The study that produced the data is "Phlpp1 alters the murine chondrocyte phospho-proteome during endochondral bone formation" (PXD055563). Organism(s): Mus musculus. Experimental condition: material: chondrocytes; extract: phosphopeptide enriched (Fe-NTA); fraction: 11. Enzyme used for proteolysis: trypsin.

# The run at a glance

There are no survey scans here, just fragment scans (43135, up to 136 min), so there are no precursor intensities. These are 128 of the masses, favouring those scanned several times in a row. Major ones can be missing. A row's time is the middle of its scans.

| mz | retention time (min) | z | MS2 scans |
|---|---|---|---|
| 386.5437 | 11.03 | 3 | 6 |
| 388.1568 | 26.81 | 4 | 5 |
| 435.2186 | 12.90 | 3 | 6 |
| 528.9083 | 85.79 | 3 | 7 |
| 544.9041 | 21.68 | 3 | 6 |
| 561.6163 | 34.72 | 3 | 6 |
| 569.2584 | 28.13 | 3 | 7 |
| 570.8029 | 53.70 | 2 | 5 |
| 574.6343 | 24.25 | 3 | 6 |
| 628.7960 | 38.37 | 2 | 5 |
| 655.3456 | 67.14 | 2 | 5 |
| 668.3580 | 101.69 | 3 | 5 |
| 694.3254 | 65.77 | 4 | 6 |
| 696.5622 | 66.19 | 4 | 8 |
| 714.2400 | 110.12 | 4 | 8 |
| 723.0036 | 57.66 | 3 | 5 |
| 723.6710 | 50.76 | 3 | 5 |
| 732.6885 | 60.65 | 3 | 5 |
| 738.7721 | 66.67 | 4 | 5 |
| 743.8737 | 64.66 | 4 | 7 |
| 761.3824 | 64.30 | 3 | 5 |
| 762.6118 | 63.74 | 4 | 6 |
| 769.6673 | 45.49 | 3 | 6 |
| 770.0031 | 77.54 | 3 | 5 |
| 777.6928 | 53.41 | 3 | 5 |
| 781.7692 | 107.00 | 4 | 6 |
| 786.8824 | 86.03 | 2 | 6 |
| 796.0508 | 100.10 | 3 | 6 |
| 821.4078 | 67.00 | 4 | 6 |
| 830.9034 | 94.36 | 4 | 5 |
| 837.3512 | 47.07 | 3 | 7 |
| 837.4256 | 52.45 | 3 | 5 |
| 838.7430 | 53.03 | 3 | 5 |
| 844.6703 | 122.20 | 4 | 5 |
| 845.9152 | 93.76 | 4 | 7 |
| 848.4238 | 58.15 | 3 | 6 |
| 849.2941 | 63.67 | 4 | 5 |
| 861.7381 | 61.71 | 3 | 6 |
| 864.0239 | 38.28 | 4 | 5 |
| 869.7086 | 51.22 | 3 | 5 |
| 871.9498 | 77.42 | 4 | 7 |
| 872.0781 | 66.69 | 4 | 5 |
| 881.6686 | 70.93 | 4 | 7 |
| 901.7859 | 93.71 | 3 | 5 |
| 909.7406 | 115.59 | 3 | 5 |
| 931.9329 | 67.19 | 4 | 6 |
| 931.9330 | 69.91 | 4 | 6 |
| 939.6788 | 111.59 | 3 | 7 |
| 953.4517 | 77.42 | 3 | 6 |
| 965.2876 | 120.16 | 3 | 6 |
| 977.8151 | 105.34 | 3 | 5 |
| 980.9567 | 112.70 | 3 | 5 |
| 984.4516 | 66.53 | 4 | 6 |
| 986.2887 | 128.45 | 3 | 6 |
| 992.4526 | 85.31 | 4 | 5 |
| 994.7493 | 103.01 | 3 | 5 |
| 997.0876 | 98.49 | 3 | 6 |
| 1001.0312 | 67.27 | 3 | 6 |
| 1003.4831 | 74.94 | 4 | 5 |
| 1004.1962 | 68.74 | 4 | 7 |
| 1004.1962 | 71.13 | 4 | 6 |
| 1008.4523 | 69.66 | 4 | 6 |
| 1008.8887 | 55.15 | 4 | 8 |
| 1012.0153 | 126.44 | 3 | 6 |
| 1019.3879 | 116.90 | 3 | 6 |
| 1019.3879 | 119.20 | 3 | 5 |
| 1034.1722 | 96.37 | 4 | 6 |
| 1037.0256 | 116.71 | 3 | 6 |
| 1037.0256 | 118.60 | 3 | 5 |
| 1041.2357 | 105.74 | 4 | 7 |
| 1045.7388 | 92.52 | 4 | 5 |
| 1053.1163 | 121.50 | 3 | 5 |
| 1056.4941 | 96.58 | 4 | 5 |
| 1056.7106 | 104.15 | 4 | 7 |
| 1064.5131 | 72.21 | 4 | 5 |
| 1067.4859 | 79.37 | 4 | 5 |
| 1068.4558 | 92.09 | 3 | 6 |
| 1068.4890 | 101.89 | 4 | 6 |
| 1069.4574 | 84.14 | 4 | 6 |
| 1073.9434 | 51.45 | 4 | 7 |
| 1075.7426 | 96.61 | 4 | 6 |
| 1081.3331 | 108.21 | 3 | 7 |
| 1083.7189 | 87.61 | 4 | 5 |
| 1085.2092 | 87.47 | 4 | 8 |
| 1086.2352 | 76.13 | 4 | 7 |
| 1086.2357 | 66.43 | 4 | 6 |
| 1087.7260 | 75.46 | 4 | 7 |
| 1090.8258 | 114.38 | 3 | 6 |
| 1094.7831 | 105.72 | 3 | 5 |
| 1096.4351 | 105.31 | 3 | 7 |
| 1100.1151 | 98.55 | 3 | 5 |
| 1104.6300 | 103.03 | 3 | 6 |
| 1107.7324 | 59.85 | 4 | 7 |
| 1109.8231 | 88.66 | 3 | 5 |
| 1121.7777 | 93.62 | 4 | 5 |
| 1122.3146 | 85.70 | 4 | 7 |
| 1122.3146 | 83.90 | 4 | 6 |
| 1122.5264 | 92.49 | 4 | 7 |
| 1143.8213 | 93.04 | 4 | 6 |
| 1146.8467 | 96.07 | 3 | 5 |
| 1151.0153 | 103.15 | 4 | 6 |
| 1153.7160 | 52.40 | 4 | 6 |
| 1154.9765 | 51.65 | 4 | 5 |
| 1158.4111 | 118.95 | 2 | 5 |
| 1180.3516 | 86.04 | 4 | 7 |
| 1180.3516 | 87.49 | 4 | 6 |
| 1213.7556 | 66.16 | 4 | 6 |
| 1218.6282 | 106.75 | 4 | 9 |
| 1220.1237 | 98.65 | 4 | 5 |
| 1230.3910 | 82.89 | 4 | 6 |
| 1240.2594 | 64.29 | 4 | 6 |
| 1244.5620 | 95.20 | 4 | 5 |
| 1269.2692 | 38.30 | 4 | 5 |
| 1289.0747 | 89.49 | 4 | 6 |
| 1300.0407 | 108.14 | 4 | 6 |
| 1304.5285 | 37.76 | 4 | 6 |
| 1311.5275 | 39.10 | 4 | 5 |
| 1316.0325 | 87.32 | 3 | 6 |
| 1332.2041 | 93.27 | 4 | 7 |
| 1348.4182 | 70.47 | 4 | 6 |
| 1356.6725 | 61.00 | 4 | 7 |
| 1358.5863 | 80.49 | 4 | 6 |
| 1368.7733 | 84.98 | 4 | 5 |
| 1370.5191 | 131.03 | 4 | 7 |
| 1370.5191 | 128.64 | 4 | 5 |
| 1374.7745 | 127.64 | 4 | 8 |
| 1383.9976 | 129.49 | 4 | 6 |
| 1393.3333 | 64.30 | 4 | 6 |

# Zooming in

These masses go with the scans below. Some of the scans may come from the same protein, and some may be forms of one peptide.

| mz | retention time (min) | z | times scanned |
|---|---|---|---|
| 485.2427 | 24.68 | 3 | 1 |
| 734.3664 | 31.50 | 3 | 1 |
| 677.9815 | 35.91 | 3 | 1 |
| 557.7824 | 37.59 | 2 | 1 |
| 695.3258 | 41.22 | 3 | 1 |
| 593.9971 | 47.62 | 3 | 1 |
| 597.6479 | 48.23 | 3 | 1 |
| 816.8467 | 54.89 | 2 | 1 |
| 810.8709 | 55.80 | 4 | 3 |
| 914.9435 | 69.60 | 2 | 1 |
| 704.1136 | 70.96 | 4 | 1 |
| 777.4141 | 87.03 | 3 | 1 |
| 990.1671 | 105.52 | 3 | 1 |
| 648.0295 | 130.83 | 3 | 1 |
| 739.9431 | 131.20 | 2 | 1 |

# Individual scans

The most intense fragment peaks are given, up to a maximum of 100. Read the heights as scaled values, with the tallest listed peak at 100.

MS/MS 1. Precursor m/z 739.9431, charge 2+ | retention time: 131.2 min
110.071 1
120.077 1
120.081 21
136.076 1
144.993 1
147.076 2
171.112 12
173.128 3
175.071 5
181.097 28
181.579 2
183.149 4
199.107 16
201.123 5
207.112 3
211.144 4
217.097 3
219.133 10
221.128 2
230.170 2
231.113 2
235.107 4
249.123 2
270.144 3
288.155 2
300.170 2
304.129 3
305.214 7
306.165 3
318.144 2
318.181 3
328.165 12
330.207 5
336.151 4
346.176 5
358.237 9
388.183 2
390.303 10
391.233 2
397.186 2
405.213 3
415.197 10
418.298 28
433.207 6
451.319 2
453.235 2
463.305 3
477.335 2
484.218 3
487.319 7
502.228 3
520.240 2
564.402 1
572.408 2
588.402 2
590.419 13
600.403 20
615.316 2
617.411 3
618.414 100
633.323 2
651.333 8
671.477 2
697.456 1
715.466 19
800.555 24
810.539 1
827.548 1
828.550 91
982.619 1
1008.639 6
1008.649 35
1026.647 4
Best candidate: [TMTpro]-ISLPLPTFSSL
Confidence in the match: 99%
Alternative assignments: none close
Peak labels: 219.133 y2, 306.165 y3, 453.235 y4, 651.333 y6, 418.298 b1, 618.414 b3, 715.466 b4, 828.550 b5, 1026.647 b7, 201.123 y2-H2O, 288.155 y3-H2O, 633.323 y6-H2O, 487.319 b2-H2O, 600.403 b3-H2O, 697.456 b4-H2O, 810.539 b5-H2O, 1008.639 b7-H2O, 390.303 a1, 477.335 a2, 590.419 a3, 800.555 a5, 147.076 SS-CO internal, 171.112 PT-CO internal, 175.071 SS internal, 181.097 PT-H2O internal, 183.149 LP-CO internal, 199.107 PT internal, 207.112 FS-CO internal, 211.144 LP internal, 217.097 FS-H2O internal, 221.128 TF-CO internal, 231.113 TF-H2O internal, 235.107 FS internal, 249.123 TF internal, 328.165 PTF-H2O internal, 346.176 PTF internal, 433.207 PTFS internal, 520.240 PTFSS internal, 120.081 immonium F, 305.214 intact tag

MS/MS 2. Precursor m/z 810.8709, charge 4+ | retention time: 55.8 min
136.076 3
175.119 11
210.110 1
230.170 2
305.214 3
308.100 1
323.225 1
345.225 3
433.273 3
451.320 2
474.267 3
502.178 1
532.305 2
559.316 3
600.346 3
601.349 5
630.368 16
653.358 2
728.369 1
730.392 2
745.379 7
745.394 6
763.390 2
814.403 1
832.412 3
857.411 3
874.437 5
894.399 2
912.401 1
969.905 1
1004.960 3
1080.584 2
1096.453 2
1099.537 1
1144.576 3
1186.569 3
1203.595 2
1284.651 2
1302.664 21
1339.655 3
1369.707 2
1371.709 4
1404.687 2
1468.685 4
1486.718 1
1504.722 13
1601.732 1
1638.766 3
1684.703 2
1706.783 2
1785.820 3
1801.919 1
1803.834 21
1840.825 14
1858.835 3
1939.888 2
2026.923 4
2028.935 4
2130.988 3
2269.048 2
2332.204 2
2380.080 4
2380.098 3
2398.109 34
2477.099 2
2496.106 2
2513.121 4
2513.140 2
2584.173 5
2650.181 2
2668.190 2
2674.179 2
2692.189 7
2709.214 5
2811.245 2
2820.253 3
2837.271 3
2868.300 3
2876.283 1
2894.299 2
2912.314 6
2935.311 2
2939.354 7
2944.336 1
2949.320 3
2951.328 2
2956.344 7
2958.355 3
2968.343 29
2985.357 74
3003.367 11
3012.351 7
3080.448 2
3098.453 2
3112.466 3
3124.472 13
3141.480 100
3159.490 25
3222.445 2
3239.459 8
Best candidate: [TMTpro]-QGSADS[Phospho]YTSRPSDSDVSLEEDREAVR
Confidence in the match: 50%
Alternative assignments: [TMTpro]-QGS[Phospho]ADSYTSRPSDSDVSLEEDREAVR (40%); [TMTpro]-QGSADSYTS[Phospho]RPSDSDVSLEEDREAVR (5%)
Peak labels under the best match: 175.119 y1, 345.225 y3, 474.267 y4, 630.368 y5, 745.394 y6, 874.437 y7, 1203.595 y10, 1302.664 y11, 1504.722 y13, 1706.783 y15, 1803.834 y16, 433.273 b1, 763.390 b5, 969.905 b15²⁺, 728.369 y6-NH3, 857.411 y7-NH3, 1099.537 y9-NH3, 1186.569 y10-NH3, 1284.651 y11-H2O, 1486.718 y13-H2O, 1601.732 y14-H2O, 1785.820 y16-H2O, 2130.988 y19-NH3, 2380.098 y21-H3PO4, 559.316 b3-H2O, 745.379 b5-H2O, 832.412 b6-H3PO4, 1339.655 b10-H3PO4, 1638.766 b13-H3PO4, 1840.825 b15-H3PO4, 1939.888 b16-H3PO4, 2026.923 b17-H3PO4, 2269.048 b19-H3PO4, 2398.109 b20-H3PO4, 2513.121 b21-H3PO4, 502.178 PSDSD internal, 136.076 immonium Y, 305.214 intact tag

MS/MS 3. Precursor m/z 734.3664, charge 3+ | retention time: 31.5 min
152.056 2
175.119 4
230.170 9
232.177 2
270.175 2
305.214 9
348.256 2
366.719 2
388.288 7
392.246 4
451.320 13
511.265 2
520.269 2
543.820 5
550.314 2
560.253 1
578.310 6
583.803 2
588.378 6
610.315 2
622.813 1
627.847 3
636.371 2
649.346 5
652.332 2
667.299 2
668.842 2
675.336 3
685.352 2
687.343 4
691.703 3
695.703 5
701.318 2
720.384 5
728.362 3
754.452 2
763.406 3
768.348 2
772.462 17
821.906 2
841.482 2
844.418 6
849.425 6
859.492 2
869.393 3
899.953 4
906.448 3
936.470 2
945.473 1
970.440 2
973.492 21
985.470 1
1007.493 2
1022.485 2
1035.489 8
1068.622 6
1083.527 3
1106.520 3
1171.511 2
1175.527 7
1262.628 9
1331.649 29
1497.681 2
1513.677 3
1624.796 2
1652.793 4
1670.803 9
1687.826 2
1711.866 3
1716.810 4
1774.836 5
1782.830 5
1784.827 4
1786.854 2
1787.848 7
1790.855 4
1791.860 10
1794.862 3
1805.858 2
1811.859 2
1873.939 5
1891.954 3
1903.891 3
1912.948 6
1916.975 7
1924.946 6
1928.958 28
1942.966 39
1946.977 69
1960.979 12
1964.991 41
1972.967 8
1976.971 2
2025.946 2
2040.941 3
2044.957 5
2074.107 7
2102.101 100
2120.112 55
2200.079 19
Best candidate: [TMTpro]-SGEAAEGEARS[Phospho]PSHK[TMTpro]
Confidence in the match: 99%
Alternative assignments: none close
Peak labels: 451.320 y1, 588.378 y2, 772.462 y4, 583.803 y7²⁺, 392.246 b1, 578.310 b3, 649.346 b4, 720.384 b5, 849.425 b6, 906.448 b7, 1035.489 b8, 1106.520 b9, 1262.628 b10, 754.452 y4-H2O, 841.482 y5-H3PO4, 1068.622 y7-H3PO4, 627.847 y9-H3PO4²⁺, 763.406 y12-H3PO4²⁺, 1711.866 y14-H3PO4, 622.813 b10-H2O²⁺, 1331.649 b11-H3PO4, 1652.793 b14-H3PO4, 550.314 a3, 1007.493 a8, 728.362 parent-H2O³⁺, 305.214 intact tag

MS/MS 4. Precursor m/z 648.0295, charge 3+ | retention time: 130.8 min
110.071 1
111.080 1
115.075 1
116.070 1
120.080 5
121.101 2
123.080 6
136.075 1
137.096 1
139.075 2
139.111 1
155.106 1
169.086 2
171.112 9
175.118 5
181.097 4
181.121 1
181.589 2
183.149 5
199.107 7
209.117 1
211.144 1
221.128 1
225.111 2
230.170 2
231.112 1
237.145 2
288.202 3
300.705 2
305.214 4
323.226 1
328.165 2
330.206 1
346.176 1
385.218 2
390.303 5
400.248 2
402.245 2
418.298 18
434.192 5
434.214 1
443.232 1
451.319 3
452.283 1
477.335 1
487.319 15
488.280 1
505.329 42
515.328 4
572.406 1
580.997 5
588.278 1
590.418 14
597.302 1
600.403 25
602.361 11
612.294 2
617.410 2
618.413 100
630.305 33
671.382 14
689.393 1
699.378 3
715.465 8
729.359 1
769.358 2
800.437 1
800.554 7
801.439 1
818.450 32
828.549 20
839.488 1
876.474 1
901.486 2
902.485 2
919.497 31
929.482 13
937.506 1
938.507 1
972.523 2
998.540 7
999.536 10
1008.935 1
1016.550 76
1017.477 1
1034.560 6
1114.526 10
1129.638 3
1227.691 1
Compared with scan 1, this peptide measures about 463.20 Da heavier. Shared peaks include that scan's b1, b3, b4 and b5. Shifted by that mass: that scan's y3 to 769.358 (y6 here), y6 to 1114.526 (y9 here).
Best candidate: [TMTpro]-ISLPLPTFS[Phospho]SLNLR
Confidence in the match: 95%
Alternative assignments: none close
Peak labels: 175.118 y1, 288.202 y2, 402.245 y3, 515.328 y4, 602.361 y5, 769.358 y6, 1017.477 y8, 1114.526 y9, 418.298 b1, 505.329 b2, 618.413 b3, 715.465 b4, 828.549 b5, 385.218 y3-NH3, 671.382 y6-H3PO4, 818.450 y7-H3PO4, 919.497 y8-H3PO4, 1016.550 y9-H3PO4, 1129.638 y10-H3PO4, 487.319 b2-H2O, 600.403 b3-H2O, 390.303 a1, 477.335 a2, 590.418 a3, 800.554 a5, 171.112 PT-CO internal, 181.097 PT-H2O internal, 183.149 LP-CO internal, 199.107 PT internal, 211.144 LP internal, 328.165 PTF-H2O internal, 346.176 PTF internal, 120.080 immonium F, 305.214 intact tag

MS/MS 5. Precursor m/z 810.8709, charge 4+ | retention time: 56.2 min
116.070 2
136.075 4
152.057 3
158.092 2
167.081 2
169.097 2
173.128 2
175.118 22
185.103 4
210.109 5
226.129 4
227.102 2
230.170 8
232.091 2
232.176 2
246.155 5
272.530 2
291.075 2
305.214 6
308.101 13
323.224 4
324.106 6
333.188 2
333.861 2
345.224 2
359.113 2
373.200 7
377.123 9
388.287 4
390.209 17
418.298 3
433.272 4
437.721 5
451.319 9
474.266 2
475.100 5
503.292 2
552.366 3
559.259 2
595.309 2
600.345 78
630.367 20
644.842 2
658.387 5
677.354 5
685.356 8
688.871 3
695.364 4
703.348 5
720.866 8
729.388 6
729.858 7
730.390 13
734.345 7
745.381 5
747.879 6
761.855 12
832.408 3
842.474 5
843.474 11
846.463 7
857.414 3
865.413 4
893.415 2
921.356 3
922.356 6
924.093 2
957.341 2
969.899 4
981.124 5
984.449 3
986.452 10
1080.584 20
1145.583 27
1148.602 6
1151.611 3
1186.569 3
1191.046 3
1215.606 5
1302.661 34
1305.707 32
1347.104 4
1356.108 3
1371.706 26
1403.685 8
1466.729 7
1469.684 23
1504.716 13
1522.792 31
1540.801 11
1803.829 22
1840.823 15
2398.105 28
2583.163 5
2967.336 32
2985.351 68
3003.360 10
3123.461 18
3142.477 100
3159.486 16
Best candidate: [TMTpro]-QGS[Phospho]ADSYTSRPSDSDVSLEEDREAVR
Confidence in the match: 55%
Alternative assignments: [TMTpro]-QGSADS[Phospho]YTSRPSDSDVSLEEDREAVR (15%); [TMTpro]-QGSADSY[Phospho]TSRPSDSDVSLEEDREAVR (5%); [TMTpro]-QGSADSYTS[Phospho]RPSDSDVSLEEDREAVR (5%)
Peak labels under the best match: 175.118 y1, 345.224 y3, 474.266 y4, 630.367 y5, 373.200 y6²⁺, 437.721 y7²⁺, 1302.661 y11, 1504.716 y13, 1803.829 y16, 2398.105 y21, 433.272 b1, 969.899 b15²⁺, 158.092 y1-NH3, 857.414 y7-NH3, 986.452 y8-NH3, 1186.569 y10-NH3, 893.415 y16-H2O²⁺, 1191.046 y21-NH3²⁺, 832.408 b6-H3PO4, 1840.823 b15-H3PO4, 136.075 immonium Y, 305.214 intact tag

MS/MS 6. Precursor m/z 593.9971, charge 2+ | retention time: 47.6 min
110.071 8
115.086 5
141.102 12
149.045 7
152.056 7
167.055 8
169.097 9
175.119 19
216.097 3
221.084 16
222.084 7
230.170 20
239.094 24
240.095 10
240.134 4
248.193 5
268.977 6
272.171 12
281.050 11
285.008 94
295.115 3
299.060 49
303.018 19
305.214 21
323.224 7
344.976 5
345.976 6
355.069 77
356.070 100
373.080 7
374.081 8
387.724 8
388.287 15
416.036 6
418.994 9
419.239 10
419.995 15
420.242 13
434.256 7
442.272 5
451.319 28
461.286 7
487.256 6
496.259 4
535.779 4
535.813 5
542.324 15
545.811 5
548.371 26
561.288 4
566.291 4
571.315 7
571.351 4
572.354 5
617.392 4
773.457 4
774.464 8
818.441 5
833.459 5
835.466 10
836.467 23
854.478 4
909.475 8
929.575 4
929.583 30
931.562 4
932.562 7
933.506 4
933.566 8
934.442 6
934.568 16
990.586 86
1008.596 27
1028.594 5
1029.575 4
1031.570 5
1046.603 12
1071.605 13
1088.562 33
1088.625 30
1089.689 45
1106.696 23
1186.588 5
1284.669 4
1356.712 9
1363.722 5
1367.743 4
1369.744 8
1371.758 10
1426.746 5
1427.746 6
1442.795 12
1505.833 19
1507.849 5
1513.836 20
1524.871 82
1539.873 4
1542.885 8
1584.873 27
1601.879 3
Best candidate: no confident match

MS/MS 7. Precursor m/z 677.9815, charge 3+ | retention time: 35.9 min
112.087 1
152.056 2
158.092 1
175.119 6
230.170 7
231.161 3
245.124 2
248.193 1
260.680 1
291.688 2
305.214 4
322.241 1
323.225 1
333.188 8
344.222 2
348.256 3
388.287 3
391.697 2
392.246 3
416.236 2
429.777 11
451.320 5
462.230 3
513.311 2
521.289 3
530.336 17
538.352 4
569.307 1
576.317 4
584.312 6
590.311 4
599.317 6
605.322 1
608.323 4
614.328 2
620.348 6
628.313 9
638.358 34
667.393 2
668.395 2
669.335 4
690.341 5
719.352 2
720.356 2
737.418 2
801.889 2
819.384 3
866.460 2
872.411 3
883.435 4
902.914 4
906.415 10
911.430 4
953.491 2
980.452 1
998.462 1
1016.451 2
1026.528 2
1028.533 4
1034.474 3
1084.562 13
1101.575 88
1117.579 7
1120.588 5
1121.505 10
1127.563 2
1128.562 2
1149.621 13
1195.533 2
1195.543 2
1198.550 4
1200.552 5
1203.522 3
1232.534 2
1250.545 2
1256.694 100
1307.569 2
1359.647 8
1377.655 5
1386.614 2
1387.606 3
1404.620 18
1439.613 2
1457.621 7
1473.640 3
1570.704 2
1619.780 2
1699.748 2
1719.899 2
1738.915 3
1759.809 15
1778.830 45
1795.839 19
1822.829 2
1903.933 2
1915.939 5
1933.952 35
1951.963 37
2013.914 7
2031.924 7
Best candidate: [TMTpro]-RS[Phospho]PGESQSEDIEASR
Confidence in the match: 99%
Alternative assignments: none close
Peak labels: 175.119 y1, 333.188 y3, 462.230 y4, 690.341 y6, 819.384 y7, 906.415 y8, 1034.474 y9, 1121.505 y10, 1250.545 y11, 1307.569 y12, 1404.620 y13, 231.161 b1²⁺, 628.313 b2, 391.697 b4²⁺, 911.430 b5, 998.462 b6, 1457.621 b10, 1570.704 b11, 1699.748 b12, 158.092 y1-NH3, 245.124 y2-NH3, 1232.534 y11-H2O, 1386.614 y13-H2O, 1387.606 y13-NH3, 1473.640 y14-H3PO4, 530.336 b2-H3PO4, 980.452 b6-H2O, 1195.543 b8-H2O, 1359.647 b10-H3PO4, 1439.613 b10-H2O, 883.435 a5, 2031.924 parent, 112.087 immonium R-NH3, 305.214 intact tag

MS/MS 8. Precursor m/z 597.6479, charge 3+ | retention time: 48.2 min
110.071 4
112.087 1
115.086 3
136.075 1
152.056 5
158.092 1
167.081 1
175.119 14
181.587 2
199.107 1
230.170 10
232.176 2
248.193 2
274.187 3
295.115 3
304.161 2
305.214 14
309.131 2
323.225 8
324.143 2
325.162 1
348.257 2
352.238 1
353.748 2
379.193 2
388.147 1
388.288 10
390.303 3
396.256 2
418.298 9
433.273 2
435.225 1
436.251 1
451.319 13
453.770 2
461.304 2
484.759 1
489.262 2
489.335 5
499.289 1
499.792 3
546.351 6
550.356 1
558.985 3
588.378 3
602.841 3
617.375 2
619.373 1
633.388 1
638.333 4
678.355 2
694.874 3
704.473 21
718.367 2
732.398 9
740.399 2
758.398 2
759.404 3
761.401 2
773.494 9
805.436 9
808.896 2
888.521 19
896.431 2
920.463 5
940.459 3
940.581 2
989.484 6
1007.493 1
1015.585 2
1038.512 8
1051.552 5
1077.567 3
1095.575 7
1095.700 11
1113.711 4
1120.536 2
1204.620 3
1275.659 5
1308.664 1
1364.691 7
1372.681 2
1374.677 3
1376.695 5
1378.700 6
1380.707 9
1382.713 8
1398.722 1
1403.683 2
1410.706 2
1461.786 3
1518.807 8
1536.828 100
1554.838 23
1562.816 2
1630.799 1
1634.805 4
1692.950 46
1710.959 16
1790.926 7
Best candidate: [TMTpro]-LAGSGDDS[Phospho]PK[TMTpro]R
Confidence in the match: 99%
Alternative assignments: none close
Peak labels: 175.119 y1, 704.473 y3, 418.298 b1, 489.335 b2, 546.351 b3, 633.388 b4, 805.436 b6, 920.463 b7, 158.092 y1-NH3, 773.494 y4-H3PO4, 888.521 y5-H3PO4, 1204.620 y9-H3PO4, 1275.659 y10-H3PO4, 638.333 y10-H3PO4²⁺, 989.484 b8-H3PO4, 390.303 a1, 1790.926 parent, 112.087 immonium R-NH3, 305.214 intact tag

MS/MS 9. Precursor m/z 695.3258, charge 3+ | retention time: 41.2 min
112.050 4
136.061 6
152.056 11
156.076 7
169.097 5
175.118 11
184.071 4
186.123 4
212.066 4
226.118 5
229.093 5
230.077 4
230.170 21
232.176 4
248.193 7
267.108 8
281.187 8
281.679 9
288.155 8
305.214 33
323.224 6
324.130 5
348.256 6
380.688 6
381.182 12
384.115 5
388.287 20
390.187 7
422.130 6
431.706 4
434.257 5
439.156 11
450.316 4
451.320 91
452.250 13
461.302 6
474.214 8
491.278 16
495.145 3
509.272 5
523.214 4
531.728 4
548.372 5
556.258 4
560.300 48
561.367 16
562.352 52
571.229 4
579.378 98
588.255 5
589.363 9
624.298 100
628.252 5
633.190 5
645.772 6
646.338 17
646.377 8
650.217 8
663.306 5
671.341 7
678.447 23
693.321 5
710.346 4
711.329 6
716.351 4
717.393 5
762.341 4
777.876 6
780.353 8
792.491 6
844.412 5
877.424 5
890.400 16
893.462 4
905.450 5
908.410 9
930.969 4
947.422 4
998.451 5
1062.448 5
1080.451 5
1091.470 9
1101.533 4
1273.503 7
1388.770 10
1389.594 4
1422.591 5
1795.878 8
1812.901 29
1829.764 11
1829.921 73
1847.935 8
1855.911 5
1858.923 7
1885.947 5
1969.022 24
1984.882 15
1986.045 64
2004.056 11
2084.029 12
Best candidate: [TMTpro]-M[Oxidation]GDSS[Phospho]QGDNNVQK[TMTpro]
Confidence in the match: 95%
Alternative assignments: none close
Peak labels: 451.320 y1, 579.378 y2, 678.447 y3, 792.491 y4, 452.250 b1, 509.272 b2, 624.298 b3, 711.329 b4, 561.367 y2-H2O, 562.352 y2-NH3, 281.679 y2-NH3²⁺, 560.300 b3-CH4SO, 693.321 b4-H2O, 780.353 b5-H3PO4, 908.410 b6-H3PO4, 1080.451 b8-H3PO4, 305.214 intact tag

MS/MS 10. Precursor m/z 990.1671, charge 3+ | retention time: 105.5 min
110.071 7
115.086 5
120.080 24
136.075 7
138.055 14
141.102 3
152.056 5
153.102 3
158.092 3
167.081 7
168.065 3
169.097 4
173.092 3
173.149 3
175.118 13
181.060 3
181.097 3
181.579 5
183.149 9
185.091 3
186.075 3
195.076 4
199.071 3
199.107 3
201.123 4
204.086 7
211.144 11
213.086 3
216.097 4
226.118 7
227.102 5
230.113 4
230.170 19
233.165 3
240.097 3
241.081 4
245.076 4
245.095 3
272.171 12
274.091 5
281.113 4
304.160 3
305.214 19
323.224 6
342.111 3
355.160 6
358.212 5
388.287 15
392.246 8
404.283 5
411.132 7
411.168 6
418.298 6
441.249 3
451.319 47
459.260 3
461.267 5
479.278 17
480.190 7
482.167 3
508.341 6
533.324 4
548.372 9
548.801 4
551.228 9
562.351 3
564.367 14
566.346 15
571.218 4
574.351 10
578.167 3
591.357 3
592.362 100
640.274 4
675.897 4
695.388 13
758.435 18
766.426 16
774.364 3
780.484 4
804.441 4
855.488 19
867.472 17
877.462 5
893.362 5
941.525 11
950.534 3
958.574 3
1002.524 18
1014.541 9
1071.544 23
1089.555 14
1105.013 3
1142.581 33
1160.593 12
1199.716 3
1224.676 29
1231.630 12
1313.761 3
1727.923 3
Best candidate: [TMTpro]-SSLPS[Phospho]PM[Oxidation]SAALSSQPLFTAEDK[TMTpro]
Confidence in the match: 98%
Alternative assignments: none close
Peak labels: 451.319 y1, 566.346 y2, 695.388 y3, 766.426 y4, 867.472 y5, 1014.541 y6, 1224.676 y8, 392.246 b1, 479.278 b2, 592.362 b3, 461.267 b2-H2O, 574.351 b3-H2O, 758.435 b5-H3PO4, 855.488 b6-H3PO4, 1002.524 b7-H3PO4, 1089.555 b8-H3PO4, 1160.593 b9-H3PO4, 1231.630 b10-H3PO4, 564.367 a3, 173.092 TA internal, 183.149 LP-CO internal, 201.123 SL internal, 211.144 LP internal, 216.097 SQ internal, 226.118 QP internal, 230.113 SAA internal, 245.076 ED internal, 245.095 PM[Oxidation] internal, 358.212 PLF internal, 459.260 PLFT internal, 120.080 immonium F, 305.214 intact tag

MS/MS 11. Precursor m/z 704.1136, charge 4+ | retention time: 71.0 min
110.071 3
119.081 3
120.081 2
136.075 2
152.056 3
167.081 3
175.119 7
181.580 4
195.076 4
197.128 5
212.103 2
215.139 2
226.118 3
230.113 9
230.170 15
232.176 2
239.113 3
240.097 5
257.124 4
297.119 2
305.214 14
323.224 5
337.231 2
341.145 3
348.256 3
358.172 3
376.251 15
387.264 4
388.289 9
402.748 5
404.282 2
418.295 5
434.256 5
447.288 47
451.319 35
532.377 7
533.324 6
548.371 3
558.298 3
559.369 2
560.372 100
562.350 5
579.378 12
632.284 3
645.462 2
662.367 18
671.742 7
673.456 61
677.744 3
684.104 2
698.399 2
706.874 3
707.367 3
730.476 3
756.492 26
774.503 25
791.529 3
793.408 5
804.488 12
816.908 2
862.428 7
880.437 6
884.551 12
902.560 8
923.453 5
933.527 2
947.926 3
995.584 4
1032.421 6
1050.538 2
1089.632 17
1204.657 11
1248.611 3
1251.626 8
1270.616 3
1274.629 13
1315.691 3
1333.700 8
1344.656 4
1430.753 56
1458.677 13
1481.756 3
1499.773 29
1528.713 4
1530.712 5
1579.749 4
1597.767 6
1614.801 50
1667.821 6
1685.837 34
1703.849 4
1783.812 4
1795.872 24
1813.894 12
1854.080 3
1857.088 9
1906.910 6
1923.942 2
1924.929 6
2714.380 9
Best candidate: [TMTpro]-AALLTQQADS[Phospho]PEDREPQQK[TMTpro]
Confidence in the match: 99%
Alternative assignments: none close
Peak labels: 451.319 y1, 579.378 y2, 804.488 y4, 402.748 y4²⁺, 933.527 y5, 1089.632 y6, 1204.657 y7, 1333.700 y8, 1430.753 y9, 1783.812 y12, 376.251 b1, 447.288 b2, 560.372 b3, 673.456 b4, 774.503 b5, 902.560 b6, 562.350 y2-NH3, 1315.691 y8-H2O, 706.874 y9-H2O²⁺, 707.367 y9-NH3²⁺, 1499.773 y10-H3PO4, 1579.749 y10-H2O, 1614.801 y11-H3PO4, 1685.837 y12-H3PO4, 1813.894 y13-H3PO4, 947.926 y13-NH3²⁺, 756.492 b5-H2O, 884.551 b6-H2O, 348.256 a1, 532.377 a3, 645.462 a4, 197.128 LT-H2O internal, 212.103 TQ-H2O internal, 215.139 LT internal, 226.118 PQ internal, 230.113 TQ internal, 257.124 QQ internal, 358.172 TQQ internal, 305.214 intact tag

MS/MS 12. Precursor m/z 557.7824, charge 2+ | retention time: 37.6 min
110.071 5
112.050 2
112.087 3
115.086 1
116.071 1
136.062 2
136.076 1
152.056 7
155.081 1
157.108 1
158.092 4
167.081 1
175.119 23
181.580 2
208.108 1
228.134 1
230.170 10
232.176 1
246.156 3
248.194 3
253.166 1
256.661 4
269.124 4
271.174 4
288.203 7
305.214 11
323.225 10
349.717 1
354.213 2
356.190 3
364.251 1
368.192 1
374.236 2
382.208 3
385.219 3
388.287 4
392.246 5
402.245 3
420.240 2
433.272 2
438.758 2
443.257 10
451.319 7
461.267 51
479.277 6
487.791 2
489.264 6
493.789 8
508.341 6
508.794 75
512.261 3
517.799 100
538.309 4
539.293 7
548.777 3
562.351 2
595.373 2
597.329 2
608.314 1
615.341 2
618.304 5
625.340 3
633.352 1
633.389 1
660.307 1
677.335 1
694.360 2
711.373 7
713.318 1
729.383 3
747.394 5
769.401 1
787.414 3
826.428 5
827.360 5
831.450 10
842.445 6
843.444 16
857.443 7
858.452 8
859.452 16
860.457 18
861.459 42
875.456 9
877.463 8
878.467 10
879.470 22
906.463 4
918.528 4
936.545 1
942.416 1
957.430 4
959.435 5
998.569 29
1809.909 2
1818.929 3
Best candidate: [TMTpro]-SS[Phospho]PGNLR
Confidence in the match: 90%
Alternative assignments: [TMTpro]-SS[Phospho]PGNIR (10%)
Peak labels under the best match: 175.119 y1, 288.203 y2, 402.245 y3, 392.246 b1, 713.318 b4, 827.360 b5, 157.108 y1-H2O, 158.092 y1-NH3, 271.174 y2-NH3, 385.219 y3-NH3, 539.293 y5-NH3, 625.340 y6-H3PO4, 461.267 b2-H3PO4, 615.341 b4-H3PO4, 729.383 b5-H3PO4, 364.251 a1, 508.794 parent-H3PO4²⁺, 548.777 parent-H2O²⁺, 269.124 PGN internal, 382.208 PGNL internal, 112.087 immonium R-NH3, 305.214 intact tag

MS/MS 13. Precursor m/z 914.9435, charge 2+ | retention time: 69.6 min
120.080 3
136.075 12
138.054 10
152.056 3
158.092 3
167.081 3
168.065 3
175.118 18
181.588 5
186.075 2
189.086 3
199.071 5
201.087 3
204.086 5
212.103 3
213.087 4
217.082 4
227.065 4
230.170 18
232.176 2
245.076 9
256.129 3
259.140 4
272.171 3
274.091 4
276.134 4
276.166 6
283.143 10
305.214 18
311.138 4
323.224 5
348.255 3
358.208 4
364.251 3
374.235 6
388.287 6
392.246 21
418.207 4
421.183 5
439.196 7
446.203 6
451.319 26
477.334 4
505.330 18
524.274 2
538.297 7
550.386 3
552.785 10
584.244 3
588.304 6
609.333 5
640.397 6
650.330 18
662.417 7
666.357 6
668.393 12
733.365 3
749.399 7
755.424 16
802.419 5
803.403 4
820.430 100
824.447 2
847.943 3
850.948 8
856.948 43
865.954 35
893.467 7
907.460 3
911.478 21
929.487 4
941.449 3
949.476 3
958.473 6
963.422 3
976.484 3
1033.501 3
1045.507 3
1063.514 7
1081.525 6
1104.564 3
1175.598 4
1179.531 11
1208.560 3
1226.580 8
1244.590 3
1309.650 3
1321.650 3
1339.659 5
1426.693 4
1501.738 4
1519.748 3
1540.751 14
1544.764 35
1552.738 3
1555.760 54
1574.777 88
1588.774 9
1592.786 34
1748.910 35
Best candidate: [TMTpro]-SLYSS[Phospho]SPGGAYVTR
Confidence in the match: 80%
Alternative assignments: [TMTpro]-SLYSSS[Phospho]PGGAYVTR (20%)
Peak labels under the best match: 175.118 y1, 276.166 y2, 538.297 y4, 609.333 y5, 666.357 y6, 820.430 y8, 907.460 y9, 392.246 b1, 505.330 b2, 668.393 b3, 755.424 b4, 158.092 y1-NH3, 259.140 y2-NH3, 358.208 y3-NH3, 802.419 y8-H2O, 803.403 y8-NH3, 976.484 y10-H3PO4, 1063.514 y11-H3PO4, 1226.580 y12-H3PO4, 1339.659 y13-H3PO4, 824.447 b5-H3PO4, 911.478 b6-H3PO4, 364.251 a1, 477.334 a2, 640.397 a3, 865.954 parent-H3PO4²⁺, 212.103 PGG internal, 446.203 PGGAY internal, 136.075 immonium Y, 305.214 intact tag

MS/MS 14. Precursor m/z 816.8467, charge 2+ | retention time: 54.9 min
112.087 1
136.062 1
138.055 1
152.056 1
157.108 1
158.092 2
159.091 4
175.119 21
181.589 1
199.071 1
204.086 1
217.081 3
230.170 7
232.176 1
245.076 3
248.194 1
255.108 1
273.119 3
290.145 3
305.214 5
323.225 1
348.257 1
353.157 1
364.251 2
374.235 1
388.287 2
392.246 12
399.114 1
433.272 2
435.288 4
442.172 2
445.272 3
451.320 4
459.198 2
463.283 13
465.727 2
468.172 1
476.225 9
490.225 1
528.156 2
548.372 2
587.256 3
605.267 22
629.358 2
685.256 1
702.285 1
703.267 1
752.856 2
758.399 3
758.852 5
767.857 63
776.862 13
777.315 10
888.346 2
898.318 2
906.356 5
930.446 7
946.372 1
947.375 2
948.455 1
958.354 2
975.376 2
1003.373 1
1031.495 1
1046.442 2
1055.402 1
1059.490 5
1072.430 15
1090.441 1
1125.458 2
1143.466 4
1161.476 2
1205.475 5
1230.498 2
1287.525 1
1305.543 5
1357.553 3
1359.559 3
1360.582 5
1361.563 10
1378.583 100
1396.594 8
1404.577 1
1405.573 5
Best candidate: [TMTpro]-SAPS[Phospho]EGDEWDR
Confidence in the match: 99%
Alternative assignments: none close
Peak labels: 175.119 y1, 290.145 y2, 476.225 y3, 605.267 y4, 777.315 y6, 906.356 y7, 392.246 b1, 463.283 b2, 157.108 y1-H2O, 158.092 y1-NH3, 273.119 y2-NH3, 459.198 y3-NH3, 587.256 y4-H2O, 702.285 y5-H2O, 703.267 y5-NH3, 888.346 y7-H2O, 975.376 y8-H3PO4, 1072.430 y9-H3PO4, 1143.466 y10-H3PO4, 445.272 b2-H2O, 629.358 b4-H3PO4, 758.399 b5-H3PO4, 930.446 b7-H3PO4, 1059.490 b8-H3PO4, 364.251 a1, 435.288 a2, 767.857 parent-H3PO4²⁺, 217.081 DE-CO internal, 245.076 DE internal, 112.087 immonium R-NH3, 159.091 immonium W, 305.214 intact tag

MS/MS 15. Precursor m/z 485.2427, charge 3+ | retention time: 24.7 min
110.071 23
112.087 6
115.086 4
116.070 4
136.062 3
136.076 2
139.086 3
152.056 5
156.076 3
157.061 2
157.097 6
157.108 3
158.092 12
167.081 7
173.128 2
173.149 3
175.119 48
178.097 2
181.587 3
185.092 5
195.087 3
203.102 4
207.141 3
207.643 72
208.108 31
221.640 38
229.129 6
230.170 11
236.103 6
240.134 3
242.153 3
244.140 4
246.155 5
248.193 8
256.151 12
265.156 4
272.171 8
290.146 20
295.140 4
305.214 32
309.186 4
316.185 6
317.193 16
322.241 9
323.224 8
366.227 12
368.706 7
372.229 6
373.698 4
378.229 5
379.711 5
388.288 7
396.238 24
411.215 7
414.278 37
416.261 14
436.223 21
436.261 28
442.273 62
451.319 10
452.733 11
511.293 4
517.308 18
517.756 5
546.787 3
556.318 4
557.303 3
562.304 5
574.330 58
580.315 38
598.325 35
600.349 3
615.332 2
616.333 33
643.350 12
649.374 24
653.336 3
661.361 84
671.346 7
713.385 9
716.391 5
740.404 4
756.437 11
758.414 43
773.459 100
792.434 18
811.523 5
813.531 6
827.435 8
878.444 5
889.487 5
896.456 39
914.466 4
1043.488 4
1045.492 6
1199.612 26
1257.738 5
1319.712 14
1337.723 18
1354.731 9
Best candidate: [TMTpro]-HSS[Phospho]PSGTVAAR
Confidence in the match: 90%
Alternative assignments: [TMTpro]-HS[Phospho]SPSGTVAAR (5%)
Peak labels under the best match: 175.119 y1, 246.155 y2, 317.193 y3, 416.261 y4, 517.308 y5, 574.330 y6, 661.361 y7, 758.414 y8, 379.711 y8²⁺, 442.273 b1, 221.640 b1²⁺, 265.156 b2²⁺, 157.108 y1-H2O, 158.092 y1-NH3, 229.129 y2-NH3, 556.318 y6-H2O, 557.303 y6-NH3, 643.350 y7-H2O, 740.404 y8-H2O, 827.435 y9-H3PO4, 914.466 y10-H3PO4, 511.293 b2-H2O, 256.151 b2-H2O²⁺, 598.325 b3-H3PO4, 414.278 a1, 110.071 immonium H, 112.087 immonium R-NH3, 305.214 intact tag

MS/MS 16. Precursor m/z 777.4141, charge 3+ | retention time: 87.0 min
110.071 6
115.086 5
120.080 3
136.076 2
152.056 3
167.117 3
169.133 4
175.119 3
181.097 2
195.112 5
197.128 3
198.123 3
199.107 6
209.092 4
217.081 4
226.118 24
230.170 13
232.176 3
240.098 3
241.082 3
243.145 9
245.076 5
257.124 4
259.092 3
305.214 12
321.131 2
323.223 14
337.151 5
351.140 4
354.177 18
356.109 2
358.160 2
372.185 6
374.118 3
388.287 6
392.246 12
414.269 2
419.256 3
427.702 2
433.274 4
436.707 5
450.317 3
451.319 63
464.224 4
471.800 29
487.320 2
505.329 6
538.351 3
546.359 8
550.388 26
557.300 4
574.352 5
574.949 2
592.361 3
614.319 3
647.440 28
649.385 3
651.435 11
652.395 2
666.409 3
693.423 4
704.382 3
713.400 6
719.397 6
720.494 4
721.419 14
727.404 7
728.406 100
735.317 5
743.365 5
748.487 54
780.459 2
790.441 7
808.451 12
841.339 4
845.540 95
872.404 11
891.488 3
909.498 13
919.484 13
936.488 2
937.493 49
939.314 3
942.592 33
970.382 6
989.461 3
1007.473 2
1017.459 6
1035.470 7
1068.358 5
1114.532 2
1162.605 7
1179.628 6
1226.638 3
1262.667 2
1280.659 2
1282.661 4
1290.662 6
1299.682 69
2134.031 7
Best candidate: [TMTpro]-SLSFS[Phospho]EPQQPPPTVK[TMTpro]
Confidence in the match: 80%
Alternative assignments: [TMTpro]-SLS[Phospho]FSEPQQPPPTVK[TMTpro] (15%)
Peak labels under the best match: 451.319 y1, 550.388 y2, 651.435 y3, 748.487 y4, 845.540 y5, 942.592 y6, 471.800 y6²⁺, 392.246 b1, 505.329 b2, 592.361 b3, 1035.470 b6, 414.269 y5-H2O²⁺, 487.320 b2-H2O, 574.352 b3-H2O, 721.419 b4-H2O, 808.451 b5-H3PO4, 937.493 b6-H3PO4, 1017.459 b6-H2O, 1162.605 b8-H3PO4, 1290.662 b9-H3PO4, 1007.473 a6, 167.117 PP-CO internal, 181.097 PT-H2O internal, 195.112 PP internal, 198.123 PQ-CO internal, 199.107 PT internal, 226.118 PQ internal, 257.124 QQ internal, 354.177 PQQ internal, 120.080 immonium F, 305.214 intact tag

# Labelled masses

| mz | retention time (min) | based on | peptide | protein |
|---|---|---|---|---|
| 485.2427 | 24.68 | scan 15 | [TMTpro]-HSS[Phospho]PSGTVAAR (site uncertain) | Apc |
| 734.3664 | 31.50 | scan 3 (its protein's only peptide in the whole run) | [TMTpro]-SGEAAEGEARS[Phospho]PSHK[TMTpro] | Cbx4 (rests on one peptide) |
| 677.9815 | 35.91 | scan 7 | [TMTpro]-RS[Phospho]PGESQSEDIEASR | Ube3a |
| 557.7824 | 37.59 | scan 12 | [TMTpro]-SS[Phospho]PGNLR | Ppp1r18 (or a close relative) |
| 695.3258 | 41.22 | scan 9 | [TMTpro]-M[Oxidation]GDSS[Phospho]QGDNNVQK[TMTpro] | Ube3a |
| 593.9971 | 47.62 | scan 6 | no label | - |
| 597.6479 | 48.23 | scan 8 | [TMTpro]-LAGSGDDS[Phospho]PK[TMTpro]R | Ppp1r18 |
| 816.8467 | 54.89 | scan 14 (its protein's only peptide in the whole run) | [TMTpro]-SAPS[Phospho]EGDEWDR | Ccm2 (rests on one peptide) |
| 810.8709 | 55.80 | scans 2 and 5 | [TMTpro]-QGS[Phospho]ADSYTSRPSDSDVSLEEDREAVR (site uncertain) | Cacnb2 |
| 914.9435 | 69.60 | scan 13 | [TMTpro]-SLYSS[Phospho]SPGGAYVTR (site uncertain) | Vim |
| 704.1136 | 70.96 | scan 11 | [TMTpro]-AALLTQQADS[Phospho]PEDREPQQK[TMTpro] | Elac2 |
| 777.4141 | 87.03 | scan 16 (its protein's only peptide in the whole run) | [TMTpro]-SLSFS[Phospho]EPQQPPPTVK[TMTpro] (site uncertain) | Zfp395 (rests on one peptide) |
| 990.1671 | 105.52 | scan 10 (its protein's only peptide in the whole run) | [TMTpro]-SSLPS[Phospho]PM[Oxidation]SAALSSQPLFTAEDK[TMTpro] | Eif4g3 (rests on one peptide) |
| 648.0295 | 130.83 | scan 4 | [TMTpro]-ISLPLPTFS[Phospho]SLNLR | Vim |
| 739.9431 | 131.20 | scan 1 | [TMTpro]-ISLPLPTFSSL | Vim |

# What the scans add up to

- Scans 1, 4 and 13: 3 peptides of Vimentin (Vim, P20152). These scans cover residues 51-64 and 411-424 of its 466 residues.
- Scans 7 and 9: 2 peptides of Ubiquitin-protein ligase E3A (Ube3a, O08759). These scans cover residues 7-21 and 209-221 of its 870 residues.
- Scans 8 and 12: 2 peptides of 2310014H01Rik protein (Ppp1r18, B7ZND7). These scans cover residues 125-131 and 205-215 of its 594 residues. 1 of the peptides could also come from a close relative.